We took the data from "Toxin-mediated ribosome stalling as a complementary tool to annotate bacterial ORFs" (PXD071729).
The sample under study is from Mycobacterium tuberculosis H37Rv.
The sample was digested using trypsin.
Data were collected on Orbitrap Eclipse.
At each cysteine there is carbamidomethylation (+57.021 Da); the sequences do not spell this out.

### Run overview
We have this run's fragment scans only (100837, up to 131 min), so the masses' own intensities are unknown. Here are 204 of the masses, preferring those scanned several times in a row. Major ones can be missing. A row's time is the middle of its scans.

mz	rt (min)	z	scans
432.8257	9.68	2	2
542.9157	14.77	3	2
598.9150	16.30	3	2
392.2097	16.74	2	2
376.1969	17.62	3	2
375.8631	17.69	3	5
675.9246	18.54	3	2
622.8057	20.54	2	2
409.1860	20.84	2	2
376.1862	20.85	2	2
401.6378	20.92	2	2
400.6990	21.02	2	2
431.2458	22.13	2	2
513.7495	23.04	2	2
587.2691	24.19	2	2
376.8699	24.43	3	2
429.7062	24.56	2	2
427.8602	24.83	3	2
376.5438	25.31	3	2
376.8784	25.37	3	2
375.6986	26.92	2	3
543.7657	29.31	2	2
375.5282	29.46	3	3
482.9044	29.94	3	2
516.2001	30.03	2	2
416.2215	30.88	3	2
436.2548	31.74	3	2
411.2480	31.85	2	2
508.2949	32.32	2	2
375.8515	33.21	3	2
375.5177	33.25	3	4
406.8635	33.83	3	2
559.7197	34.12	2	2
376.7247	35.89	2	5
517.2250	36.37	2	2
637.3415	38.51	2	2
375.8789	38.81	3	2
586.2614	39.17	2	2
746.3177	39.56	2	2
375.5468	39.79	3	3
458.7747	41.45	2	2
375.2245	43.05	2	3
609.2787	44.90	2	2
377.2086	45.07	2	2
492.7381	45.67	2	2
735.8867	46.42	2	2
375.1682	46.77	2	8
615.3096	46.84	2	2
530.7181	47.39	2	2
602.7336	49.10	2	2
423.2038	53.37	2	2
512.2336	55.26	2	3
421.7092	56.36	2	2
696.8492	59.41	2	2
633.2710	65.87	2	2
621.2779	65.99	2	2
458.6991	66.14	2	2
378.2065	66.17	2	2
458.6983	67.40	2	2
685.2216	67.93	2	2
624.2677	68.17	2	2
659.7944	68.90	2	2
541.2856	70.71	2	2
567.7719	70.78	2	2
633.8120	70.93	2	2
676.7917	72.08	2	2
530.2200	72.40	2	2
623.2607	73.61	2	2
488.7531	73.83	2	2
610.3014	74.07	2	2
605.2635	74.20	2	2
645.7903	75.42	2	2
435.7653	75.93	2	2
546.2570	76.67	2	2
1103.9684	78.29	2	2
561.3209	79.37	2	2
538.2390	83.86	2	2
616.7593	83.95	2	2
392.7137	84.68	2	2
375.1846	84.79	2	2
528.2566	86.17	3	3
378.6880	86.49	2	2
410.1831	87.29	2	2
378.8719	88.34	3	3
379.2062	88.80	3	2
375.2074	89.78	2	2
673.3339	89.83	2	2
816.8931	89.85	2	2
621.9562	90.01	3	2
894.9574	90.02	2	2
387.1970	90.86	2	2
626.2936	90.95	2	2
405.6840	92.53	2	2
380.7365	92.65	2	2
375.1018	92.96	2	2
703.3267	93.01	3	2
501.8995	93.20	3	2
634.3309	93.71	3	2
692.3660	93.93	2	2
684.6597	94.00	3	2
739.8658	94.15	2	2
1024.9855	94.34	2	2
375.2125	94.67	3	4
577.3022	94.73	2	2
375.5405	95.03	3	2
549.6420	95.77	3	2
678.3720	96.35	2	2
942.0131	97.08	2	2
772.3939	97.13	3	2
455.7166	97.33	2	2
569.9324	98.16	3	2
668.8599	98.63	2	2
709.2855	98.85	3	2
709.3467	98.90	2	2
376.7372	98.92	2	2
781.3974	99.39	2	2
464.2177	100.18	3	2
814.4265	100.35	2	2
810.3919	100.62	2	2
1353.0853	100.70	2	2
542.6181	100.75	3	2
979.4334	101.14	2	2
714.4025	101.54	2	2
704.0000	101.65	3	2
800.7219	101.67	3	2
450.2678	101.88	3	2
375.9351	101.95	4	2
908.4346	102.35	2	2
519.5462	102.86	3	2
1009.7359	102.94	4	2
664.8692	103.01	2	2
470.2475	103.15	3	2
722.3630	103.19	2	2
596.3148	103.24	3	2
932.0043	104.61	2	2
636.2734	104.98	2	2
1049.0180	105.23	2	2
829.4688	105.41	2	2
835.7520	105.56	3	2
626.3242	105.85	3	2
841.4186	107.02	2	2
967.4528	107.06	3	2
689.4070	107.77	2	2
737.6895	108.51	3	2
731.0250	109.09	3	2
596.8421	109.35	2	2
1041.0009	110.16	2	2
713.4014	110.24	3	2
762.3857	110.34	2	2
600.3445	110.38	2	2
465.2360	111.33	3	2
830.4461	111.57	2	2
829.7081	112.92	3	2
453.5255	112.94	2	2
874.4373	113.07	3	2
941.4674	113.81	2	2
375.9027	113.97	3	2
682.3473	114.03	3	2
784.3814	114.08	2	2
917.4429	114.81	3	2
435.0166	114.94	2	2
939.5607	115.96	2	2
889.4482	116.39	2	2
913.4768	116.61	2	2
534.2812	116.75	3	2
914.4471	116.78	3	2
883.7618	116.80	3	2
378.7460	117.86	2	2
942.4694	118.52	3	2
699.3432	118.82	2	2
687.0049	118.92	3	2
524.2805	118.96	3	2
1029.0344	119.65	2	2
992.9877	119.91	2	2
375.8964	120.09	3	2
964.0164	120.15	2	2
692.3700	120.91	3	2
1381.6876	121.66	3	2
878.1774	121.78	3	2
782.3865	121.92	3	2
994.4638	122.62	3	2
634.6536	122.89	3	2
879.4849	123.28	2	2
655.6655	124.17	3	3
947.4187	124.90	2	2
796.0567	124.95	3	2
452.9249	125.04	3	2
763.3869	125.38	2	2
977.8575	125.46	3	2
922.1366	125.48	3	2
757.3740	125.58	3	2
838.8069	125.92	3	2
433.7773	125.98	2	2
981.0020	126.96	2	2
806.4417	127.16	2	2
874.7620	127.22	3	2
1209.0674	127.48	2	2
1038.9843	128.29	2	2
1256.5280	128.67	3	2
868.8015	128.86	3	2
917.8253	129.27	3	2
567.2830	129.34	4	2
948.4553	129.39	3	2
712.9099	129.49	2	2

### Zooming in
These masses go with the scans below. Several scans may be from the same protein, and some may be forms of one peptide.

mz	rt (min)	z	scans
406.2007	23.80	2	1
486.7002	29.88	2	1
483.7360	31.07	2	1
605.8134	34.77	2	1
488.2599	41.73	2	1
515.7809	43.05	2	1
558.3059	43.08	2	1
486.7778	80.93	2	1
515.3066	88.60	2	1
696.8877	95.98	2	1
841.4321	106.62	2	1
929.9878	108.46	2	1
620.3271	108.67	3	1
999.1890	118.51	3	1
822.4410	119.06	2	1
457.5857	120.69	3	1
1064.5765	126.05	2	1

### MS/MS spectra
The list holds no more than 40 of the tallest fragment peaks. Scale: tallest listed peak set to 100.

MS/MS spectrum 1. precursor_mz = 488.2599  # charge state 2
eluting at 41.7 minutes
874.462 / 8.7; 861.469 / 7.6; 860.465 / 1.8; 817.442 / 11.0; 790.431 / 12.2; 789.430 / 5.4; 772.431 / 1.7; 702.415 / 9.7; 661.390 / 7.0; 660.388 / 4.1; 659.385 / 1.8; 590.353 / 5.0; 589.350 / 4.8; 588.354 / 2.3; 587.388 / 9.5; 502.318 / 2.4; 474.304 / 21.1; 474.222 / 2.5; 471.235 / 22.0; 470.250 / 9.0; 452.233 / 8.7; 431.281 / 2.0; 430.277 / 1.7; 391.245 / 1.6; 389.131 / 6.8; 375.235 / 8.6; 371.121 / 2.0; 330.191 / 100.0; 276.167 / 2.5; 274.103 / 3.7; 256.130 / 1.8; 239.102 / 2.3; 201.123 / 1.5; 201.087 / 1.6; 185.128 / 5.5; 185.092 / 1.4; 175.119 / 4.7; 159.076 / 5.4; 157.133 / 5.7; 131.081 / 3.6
Peak labels:
y1	175.119
y2	276.167
y3	375.235
y4	474.304
y5	587.388
y6	702.415
y7	817.442
y8	874.462
b2	159.076
b3	274.103
b4	389.131
b4-H2O	371.121
a2	131.081
Hits:
1) TGDDIVVTR (confidence 99%)
Protein: Lipoprotein LpqB (lpqB, P9WK37)

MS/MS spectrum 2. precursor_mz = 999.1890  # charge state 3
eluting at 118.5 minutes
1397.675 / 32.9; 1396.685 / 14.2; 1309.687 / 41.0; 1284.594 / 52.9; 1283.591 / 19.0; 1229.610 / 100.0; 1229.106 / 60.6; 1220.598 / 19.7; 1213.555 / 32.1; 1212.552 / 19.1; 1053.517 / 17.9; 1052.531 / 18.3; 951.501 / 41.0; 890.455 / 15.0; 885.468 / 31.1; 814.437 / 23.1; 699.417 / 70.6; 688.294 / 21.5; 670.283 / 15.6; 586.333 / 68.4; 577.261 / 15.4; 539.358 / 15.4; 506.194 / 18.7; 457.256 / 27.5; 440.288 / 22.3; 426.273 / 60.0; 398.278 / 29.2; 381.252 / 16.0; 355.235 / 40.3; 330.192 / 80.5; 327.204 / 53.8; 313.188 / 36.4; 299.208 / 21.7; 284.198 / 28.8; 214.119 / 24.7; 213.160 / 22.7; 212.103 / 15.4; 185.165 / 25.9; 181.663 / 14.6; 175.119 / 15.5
Peak labels:
y1	175.119
y6	586.333
y7	699.417
y8	814.437
y9	951.501
y13	1309.687
y17²⁺	885.468
y24²⁺	1229.106
b2	213.160
b3	284.198
b4	355.235
b5	426.273
b6	539.358
y24-NH3²⁺	1220.598
a2	185.165
a5	398.278
internal-PN	212.103
internal-AAA	214.119
internal-VAAA	313.188
internal-AAAL	327.204
y24²⁺+i	1229.610
Hits:
1) IVAAALPNSSSSQPSYLGTTVHDLPGVGTR (confidence 90%)
Protein: Probable FEIII-dicitrate-binding periplasmic lipoprotein FecB (fecB, O53291)

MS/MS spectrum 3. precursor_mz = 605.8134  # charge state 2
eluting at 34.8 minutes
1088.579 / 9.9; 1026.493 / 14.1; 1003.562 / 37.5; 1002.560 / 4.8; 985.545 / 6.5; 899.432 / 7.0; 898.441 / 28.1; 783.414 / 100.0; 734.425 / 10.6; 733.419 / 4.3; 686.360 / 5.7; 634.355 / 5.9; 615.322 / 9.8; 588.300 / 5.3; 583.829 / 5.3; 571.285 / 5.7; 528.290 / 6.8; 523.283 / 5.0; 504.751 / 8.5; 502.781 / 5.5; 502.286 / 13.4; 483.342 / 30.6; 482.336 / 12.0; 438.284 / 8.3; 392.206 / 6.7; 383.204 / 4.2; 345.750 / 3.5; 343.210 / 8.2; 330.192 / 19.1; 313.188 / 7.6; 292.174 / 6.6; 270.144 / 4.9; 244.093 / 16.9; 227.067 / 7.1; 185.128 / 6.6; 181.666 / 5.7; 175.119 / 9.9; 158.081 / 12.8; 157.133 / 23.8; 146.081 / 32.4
Peak labels:
y1	175.119
y3	343.210
y5	528.290
y6	615.322
y7	686.360
y8	783.414
y8²⁺	392.206
y9	898.441
y10	1026.493
b2	185.128
b3	313.188
y8-H2O²⁺	383.204
y10-H2O²⁺	504.751
a2	157.133
internal-QD	244.093
Hits:
1) AIQDPASGQPAR (confidence 99%)
Protein: Lipoprotein LpqB (lpqB, P9WK37)

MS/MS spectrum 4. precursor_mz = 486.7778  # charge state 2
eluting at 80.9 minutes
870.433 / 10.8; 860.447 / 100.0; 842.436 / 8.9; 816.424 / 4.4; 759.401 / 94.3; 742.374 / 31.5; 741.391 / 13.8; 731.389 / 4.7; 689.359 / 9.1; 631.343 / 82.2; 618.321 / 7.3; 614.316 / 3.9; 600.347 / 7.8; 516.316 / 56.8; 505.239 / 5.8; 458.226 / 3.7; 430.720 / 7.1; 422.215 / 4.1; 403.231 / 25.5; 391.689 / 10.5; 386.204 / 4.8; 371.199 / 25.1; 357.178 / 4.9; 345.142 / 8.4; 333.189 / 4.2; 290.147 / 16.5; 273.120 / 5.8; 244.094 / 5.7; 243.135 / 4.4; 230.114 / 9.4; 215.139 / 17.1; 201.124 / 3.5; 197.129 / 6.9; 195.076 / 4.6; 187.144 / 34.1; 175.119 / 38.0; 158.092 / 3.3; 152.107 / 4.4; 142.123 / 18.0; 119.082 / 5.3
Peak labels:
y1	175.119
y3	333.189
y5	505.239
y6	618.321
y7	689.359
y1-NH3	158.092
Hits:
1) VAIALGDSAR (confidence 90%)
Protein: Phosphate-specific transport system accessory protein PhoU homolog 1 (phoU1, P9WI97)
Probably mixed in: ITQDLLDR, charge 2, m/z 487.27; its peaks: b2 215.139, y2 290.147, y3 403.231, b4 458.226, y4 516.316, y5 631.343, y6 759.401, y7 860.447

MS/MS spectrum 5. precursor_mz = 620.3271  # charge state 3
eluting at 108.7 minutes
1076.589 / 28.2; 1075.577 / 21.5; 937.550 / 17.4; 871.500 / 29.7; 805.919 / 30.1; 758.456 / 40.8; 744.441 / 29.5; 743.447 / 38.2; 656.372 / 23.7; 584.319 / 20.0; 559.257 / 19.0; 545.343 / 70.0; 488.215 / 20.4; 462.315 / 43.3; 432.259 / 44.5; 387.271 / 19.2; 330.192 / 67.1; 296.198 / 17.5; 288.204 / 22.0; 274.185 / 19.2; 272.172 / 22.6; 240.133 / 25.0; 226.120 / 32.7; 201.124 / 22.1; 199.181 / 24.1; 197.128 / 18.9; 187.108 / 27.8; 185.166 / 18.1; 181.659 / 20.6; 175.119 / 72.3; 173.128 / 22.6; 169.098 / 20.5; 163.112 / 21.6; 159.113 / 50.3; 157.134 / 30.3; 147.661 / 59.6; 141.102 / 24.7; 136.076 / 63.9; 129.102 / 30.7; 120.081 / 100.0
Peak labels:
y1	175.119
y2	274.185
y4	432.259
y5	545.343
y7	758.456
b2	187.108
b2-H2O	169.098
b3-H2O	240.133
a2	159.113
internal-DPQF	488.215
internal-PQFDA	559.257
immonium F	120.081
Hits:
1) SVADPQFDAAVNVIGTVR (confidence 90%)
Protein: UDP-glucose 4-epimerase (galE1, P9WN67)

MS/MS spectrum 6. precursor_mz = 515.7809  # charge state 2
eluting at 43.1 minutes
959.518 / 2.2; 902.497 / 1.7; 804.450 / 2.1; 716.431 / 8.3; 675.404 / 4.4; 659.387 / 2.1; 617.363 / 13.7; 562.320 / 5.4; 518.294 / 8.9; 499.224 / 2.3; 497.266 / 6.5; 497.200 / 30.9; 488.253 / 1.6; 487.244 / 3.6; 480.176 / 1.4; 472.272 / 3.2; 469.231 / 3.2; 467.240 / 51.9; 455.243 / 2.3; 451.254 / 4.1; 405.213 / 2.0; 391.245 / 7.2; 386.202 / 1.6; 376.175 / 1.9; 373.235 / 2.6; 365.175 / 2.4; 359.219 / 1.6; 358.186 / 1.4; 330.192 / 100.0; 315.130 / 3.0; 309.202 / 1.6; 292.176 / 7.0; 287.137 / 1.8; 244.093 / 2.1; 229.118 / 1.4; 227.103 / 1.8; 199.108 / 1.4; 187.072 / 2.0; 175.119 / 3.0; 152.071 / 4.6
Peak labels:
y1	175.119
y3	405.213
y4	518.294
y5	617.363
y6	716.431
y8	902.497
y9	959.518
b4	315.130
y2-NH3	287.137
Hits:
1) AGGEVVITER (confidence 90%)
Protein: Putative antitoxin VapB49 (vapB49, P9WF15)

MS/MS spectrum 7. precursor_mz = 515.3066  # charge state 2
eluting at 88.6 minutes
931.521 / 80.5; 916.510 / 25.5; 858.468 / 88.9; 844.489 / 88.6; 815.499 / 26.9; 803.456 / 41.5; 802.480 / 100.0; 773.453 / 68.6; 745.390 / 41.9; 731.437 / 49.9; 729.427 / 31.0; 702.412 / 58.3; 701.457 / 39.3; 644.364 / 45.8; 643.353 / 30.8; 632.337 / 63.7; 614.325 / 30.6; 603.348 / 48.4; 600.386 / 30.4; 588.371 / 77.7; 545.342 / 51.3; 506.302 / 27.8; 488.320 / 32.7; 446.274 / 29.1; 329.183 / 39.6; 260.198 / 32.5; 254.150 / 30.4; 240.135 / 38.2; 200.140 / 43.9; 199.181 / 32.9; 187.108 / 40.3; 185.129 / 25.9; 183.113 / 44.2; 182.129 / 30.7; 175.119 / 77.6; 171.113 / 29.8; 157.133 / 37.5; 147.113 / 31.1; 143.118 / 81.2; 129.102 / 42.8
Peak labels:
y1	175.119
y4	446.274
y5	545.342
y7	731.437
y8	802.480
a2	200.140
p-H2O²⁺	506.302
Hits:
1) QVASVVTLGR (confidence 99%)
Protein: Lipoprotein LpqB (lpqB, P9WK37)
Probably mixed in: VSAAVDTVLR, charge 2, m/z 515.80; its peaks: b2 187.108, b4 329.183, y4 488.320, y5 603.348, y6 702.412, y7 773.453, y8 844.489, y9 931.521

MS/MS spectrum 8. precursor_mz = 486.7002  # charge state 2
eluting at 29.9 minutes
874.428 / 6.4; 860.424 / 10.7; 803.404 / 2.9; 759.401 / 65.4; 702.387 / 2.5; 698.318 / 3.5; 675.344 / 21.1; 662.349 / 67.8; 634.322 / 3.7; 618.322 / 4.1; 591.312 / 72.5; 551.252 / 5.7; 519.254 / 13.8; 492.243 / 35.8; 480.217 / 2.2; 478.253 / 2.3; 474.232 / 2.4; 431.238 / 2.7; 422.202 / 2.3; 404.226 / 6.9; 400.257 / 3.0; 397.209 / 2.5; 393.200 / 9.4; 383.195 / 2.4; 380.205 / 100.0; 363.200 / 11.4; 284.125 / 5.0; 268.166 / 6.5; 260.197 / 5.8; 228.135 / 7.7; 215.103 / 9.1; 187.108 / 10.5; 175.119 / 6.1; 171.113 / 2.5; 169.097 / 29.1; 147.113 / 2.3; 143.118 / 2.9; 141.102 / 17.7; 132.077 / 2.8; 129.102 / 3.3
Peak labels:
y1	147.113
y4	480.217
y5	551.252
y6	698.318
y1-H2O	129.102
y6-CH4SO	634.322
Hits:
1) NCFADM[Oxidation]AK (confidence 90%)
Protein: Phosphate-specific transport system accessory protein PhoU homolog 1 (phoU1, P9WI97)
Probably mixed in: VDPAVETSR, charge 2, m/z 487.25; its peaks: y1 175.119, b2 215.103, y3 363.200, b4 383.195, y4 492.243, y5 591.312, y6 662.349, y7 759.401, y8 874.428

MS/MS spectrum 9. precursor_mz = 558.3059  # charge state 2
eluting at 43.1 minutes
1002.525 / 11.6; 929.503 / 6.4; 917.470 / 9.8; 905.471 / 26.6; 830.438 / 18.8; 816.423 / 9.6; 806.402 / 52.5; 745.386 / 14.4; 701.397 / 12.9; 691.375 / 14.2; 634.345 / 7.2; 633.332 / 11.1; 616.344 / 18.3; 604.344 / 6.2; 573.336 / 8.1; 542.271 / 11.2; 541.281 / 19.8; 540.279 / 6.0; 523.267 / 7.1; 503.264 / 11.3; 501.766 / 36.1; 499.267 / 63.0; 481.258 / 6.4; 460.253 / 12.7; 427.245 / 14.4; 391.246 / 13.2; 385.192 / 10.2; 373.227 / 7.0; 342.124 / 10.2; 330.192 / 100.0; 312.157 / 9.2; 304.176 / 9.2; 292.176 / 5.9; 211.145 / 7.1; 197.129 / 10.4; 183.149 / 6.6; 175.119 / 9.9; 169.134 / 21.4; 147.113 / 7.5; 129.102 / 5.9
Peak labels:
y1	175.119
y6	604.344
y7	691.375
y8	806.402
y9	905.471
y10	1002.525
y10²⁺	501.766
b2	211.145
a2	183.149
internal-PVD	312.157
Hits:
1) IPVDSTAVASR (confidence 99%)
Protein: Lipoprotein LpqB (lpqB, P9WK37)
Probably mixed in: STVEQLSPTR, charge 2, m/z 559.30; its peaks: y4 460.253, y5 573.336, y6 701.397, y7 830.438, y8 929.503

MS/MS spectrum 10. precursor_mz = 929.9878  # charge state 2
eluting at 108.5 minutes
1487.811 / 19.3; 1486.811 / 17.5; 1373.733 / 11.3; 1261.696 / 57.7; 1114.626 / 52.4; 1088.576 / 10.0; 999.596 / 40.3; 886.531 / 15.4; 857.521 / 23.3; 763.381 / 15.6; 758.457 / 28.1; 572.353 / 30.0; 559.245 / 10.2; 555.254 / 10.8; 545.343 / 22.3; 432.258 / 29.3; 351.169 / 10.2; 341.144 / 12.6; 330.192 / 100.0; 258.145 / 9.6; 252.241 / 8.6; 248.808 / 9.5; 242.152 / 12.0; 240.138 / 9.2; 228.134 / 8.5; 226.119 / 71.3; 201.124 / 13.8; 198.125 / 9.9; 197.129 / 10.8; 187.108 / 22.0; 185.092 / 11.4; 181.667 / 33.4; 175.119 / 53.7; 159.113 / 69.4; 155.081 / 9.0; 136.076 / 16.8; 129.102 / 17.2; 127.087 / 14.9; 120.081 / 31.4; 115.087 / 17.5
Same neutral mass as scan 5, at another charge and at about the same time. Recurring here: that scan's b2, y1, y4, y5 and y7.
Peak labels:
y1	175.119
y4	432.258
y5	545.343
y7	758.457
y8	857.521
y10	999.596
y11	1114.626
y12	1261.696
y14	1486.811
b2	187.108
b3	258.145
b3-H2O	240.138
a2	159.113
internal-PQ-CO	198.125
internal-TV	201.124
internal-PQ	226.119
internal-AAV	242.152
internal-DPQ	341.144
immonium F	120.081
y14+i	1487.811
Hits:
1) SVADPQFDAAVNVIGTVR (confidence 99%)
Protein: UDP-glucose 4-epimerase (galE1, P9WN67)

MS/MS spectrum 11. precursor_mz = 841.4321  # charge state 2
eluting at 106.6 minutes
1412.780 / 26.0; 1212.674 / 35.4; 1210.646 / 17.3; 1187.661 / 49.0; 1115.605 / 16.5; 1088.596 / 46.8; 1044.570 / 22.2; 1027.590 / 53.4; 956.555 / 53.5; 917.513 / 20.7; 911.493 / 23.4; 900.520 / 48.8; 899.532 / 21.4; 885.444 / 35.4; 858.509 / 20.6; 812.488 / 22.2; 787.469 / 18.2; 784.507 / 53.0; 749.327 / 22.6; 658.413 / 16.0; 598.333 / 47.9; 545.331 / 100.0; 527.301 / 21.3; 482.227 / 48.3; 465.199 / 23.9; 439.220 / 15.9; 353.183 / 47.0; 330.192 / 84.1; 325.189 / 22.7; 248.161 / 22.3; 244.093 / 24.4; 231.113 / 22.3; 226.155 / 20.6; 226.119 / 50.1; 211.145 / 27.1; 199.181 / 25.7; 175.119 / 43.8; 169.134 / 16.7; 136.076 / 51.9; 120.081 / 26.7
Peak labels:
y1	175.119
y10	1210.646
b3	244.093
immonium F	120.081
Hits:
1) GADLDDPHIFLAELR (confidence 35%)
2) IQSAGGGASAVDAARGHR with an M+1 precursor (confidence 20%)
More than one sequence is compatible with the scan.
Protein: Uncharacterized protein (CAB90_01715, A0A2I7W6X0), if the peptide is right
Probably mixed in: LLDQGQAGDNVGLLLR, charge 2, m/z 841.46; its peaks: y7 784.507, y8 899.532, y9 956.555, y10 1027.590, y12 1212.674

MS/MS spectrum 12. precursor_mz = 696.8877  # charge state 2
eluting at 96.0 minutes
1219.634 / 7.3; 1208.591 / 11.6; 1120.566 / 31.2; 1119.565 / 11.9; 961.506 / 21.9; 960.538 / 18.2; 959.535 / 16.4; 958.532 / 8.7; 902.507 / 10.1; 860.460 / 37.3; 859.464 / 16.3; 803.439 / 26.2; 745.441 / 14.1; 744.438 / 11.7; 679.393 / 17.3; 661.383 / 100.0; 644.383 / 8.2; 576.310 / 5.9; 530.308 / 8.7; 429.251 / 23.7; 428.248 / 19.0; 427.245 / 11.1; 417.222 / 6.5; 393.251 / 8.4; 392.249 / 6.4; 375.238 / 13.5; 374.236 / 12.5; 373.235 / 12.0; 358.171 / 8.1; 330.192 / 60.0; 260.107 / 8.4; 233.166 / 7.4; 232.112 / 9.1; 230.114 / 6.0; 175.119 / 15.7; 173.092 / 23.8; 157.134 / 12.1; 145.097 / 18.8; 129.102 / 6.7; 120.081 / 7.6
Peak labels: no assignments
Hits: unknown
Several fragments fit a peptide of similar m/z: TAVCVDTILNQR, charge 2, m/z 695.36; its peaks: b2 173.092, y1 175.119, y3 417.222, y4 530.308, y6 744.438, y7 859.464, y8 958.532

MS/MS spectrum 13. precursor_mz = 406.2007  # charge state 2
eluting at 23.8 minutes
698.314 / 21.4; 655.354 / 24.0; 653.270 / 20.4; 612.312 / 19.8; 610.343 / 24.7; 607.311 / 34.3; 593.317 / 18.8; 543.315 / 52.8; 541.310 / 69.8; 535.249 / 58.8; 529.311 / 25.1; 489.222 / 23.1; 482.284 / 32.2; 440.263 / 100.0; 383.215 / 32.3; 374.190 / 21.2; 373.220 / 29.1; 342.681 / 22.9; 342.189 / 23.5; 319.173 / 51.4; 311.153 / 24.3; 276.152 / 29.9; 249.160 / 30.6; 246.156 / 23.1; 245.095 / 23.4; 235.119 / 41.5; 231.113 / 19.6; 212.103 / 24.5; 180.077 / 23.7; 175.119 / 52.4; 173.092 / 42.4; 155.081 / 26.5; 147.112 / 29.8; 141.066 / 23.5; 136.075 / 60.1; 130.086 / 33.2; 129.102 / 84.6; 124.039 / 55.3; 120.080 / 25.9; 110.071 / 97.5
Peak labels:
y1	175.119
y3	319.173
y5	535.249
y6	698.314
a2	249.160
immonium Y	136.075
Hits:
1) LYTDGSR (confidence 98%)
Protein: Dihydroorotate dehydrogenase (A4S10_02252, A0A066RYF5)

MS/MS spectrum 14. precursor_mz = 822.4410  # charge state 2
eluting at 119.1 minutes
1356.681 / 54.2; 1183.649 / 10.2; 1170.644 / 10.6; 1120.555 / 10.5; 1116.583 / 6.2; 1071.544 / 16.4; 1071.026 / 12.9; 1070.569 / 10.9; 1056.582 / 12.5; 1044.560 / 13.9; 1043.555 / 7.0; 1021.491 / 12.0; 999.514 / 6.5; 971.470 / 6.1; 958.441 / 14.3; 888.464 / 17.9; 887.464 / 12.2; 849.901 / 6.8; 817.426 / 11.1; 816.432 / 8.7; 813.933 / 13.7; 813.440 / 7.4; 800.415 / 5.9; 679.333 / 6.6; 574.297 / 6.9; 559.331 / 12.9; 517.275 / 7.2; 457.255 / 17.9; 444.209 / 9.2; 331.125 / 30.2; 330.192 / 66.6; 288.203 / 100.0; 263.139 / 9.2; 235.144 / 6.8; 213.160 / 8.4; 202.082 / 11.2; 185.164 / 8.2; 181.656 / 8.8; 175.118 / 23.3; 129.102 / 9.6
Peak labels:
y1	175.118
y2	288.203
y4	559.331
b2	202.082
b3	331.125
b4	444.209
b8	800.415
b13	1356.681
y9-NH3	999.514
y10-NH3	1070.569
y11-NH3	1183.649
p-H2O²⁺	813.440
p-NH3²⁺	813.933
Hits:
1) SNEILAATGIDRDLR (confidence 99%)
Protein: Small ribosomal subunit protein uS13 (rpsM, P9WH61)

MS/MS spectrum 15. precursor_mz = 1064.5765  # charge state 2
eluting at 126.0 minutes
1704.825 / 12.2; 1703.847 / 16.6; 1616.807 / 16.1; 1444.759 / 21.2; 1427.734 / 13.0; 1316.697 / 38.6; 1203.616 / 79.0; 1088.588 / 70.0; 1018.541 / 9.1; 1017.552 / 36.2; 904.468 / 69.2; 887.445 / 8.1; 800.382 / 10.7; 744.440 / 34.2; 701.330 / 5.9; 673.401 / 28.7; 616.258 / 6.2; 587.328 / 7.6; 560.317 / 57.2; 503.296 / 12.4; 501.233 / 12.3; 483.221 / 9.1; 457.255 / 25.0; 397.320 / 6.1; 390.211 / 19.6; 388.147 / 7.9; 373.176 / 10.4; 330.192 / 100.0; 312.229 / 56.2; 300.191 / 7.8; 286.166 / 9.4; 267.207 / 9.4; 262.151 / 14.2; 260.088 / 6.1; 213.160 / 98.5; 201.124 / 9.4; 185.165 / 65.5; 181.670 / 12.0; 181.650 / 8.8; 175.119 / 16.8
Peak labels:
y1	175.119
y2	262.151
y3	390.211
y4	503.296
y5	560.317
y6	673.401
y7	744.440
y8	904.468
y9	1017.552
y10	1088.588
y11	1203.616
y12	1316.697
y13	1444.759
y15	1616.807
y16	1703.847
b2	213.160
b3	312.229
y8-NH3	887.445
y13-NH3	1427.734
a2	185.165
internal-LS	201.124
internal-SGD	260.088
internal-VLS	300.191
internal-SGDQ	388.147
Hits:
1) IVVLSGDQLDALCALGLQSR (confidence 99%)
Protein: Probable FEIII-dicitrate-binding periplasmic lipoprotein FecB (fecB, O53291)

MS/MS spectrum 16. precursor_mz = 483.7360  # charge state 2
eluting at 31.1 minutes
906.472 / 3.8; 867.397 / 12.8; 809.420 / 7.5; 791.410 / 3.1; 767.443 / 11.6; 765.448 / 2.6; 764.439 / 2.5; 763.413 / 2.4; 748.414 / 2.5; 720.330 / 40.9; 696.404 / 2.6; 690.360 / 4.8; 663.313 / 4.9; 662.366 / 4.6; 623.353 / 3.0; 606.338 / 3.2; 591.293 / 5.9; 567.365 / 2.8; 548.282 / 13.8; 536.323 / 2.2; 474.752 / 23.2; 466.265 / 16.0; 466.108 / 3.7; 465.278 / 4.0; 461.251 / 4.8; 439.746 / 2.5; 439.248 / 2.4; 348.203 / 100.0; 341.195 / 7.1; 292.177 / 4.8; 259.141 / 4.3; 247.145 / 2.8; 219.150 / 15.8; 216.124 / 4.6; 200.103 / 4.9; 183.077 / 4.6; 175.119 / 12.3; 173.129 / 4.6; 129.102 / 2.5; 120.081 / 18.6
Peak labels:
y1	175.119
y5	548.282
y6	663.313
y7	720.330
y8	867.397
b2	247.145
y2-NH3	259.141
a2	219.150
immonium F	120.081
Hits:
1) VFGDGTNTR (confidence 99%)
Protein: UDP-glucose 4-epimerase (galE1, P9WN67)
Probably mixed in: AQAELLHGK, charge 2, m/z 483.77; its peaks: b2 200.103, y3 341.195, y5 567.365, y6 696.404, b7 763.413, y7 767.443

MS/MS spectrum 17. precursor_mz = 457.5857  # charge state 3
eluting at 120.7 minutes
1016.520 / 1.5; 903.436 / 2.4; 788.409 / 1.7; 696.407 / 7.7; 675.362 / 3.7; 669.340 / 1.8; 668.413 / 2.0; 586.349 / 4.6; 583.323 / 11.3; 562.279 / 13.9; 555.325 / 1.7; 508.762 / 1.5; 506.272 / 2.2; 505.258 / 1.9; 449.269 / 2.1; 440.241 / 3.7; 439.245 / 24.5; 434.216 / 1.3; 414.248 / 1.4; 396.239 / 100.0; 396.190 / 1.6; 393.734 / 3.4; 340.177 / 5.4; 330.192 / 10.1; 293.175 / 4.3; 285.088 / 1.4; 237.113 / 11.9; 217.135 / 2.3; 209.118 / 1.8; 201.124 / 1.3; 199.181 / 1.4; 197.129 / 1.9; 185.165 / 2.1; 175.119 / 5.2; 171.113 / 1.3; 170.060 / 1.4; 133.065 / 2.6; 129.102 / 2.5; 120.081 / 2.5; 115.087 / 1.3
Peak labels:
y4	586.349
y6	788.409
y7	903.436
y8	1016.520
y8²⁺	508.762
y1-H2O	129.102
a2	115.087
Hits:
1) AAVILDSDPWRK (confidence 90%)
Protein: Probable FEIII-dicitrate-binding periplasmic lipoprotein FecB (fecB, O53291)
Probably mixed in: RVPTELIGAMQR, charge 3, m/z 457.59; its peaks: y1 175.119, y3 434.216, y4 505.258, y5 562.279, b5 583.323, y6 675.362, b6 696.407

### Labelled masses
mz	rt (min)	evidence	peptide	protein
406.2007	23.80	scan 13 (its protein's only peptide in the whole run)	LYTDGSR	Dihydroorotate dehydrogenase (A0A066RYF5) (rests on one peptide)
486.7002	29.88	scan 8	NCFADM[Oxidation]AK	phoU1
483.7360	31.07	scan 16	VFGDGTNTR	galE1
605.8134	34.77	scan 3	AIQDPASGQPAR	lpqB
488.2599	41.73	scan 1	TGDDIVVTR	lpqB
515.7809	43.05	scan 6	AGGEVVITER	vapB49
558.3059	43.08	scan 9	IPVDSTAVASR	lpqB
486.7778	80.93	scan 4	VAIALGDSAR	phoU1
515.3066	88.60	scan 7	QVASVVTLGR	lpqB
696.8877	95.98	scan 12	no label	-
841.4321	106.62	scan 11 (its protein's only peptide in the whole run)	GADLDDPHIFLAELR (only a guess)	Uncharacterized protein (A0A2I7W6X0), if the peptide is right (rests on one peptide)
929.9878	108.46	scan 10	SVADPQFDAAVNVIGTVR	galE1
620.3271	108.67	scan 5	SVADPQFDAAVNVIGTVR	galE1
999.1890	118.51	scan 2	IVAAALPNSSSSQPSYLGTTVHDLPGVGTR	fecB
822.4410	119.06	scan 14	SNEILAATGIDRDLR	rpsM
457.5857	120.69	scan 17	AAVILDSDPWRK	fecB
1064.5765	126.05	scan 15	IVVLSGDQLDALCALGLQSR	fecB

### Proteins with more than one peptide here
- Scans 1, 3, 7 and 9: 4 peptides of Lipoprotein LpqB (lpqB, P9WK37). These scans cover residues 361-370, 420-442 and 503-511 of its 587 residues.
- Scans 2, 15 and 17: 3 peptides of Probable FEIII-dicitrate-binding periplasmic lipoprotein FecB (fecB, O53291). These scans cover residues 92-141 and 307-318 of its 359 residues.
- Scans 4 and 8: 2 peptides of Phosphate-specific transport system accessory protein PhoU homolog 1 (phoU1, P9WI97). These scans cover residues 119-136 of its 221 residues.
- Scans 5, 10 and 16: 2 peptides of UDP-glucose 4-epimerase (galE1, P9WN67). These scans cover residues 86-103 and 205-213 of its 314 residues.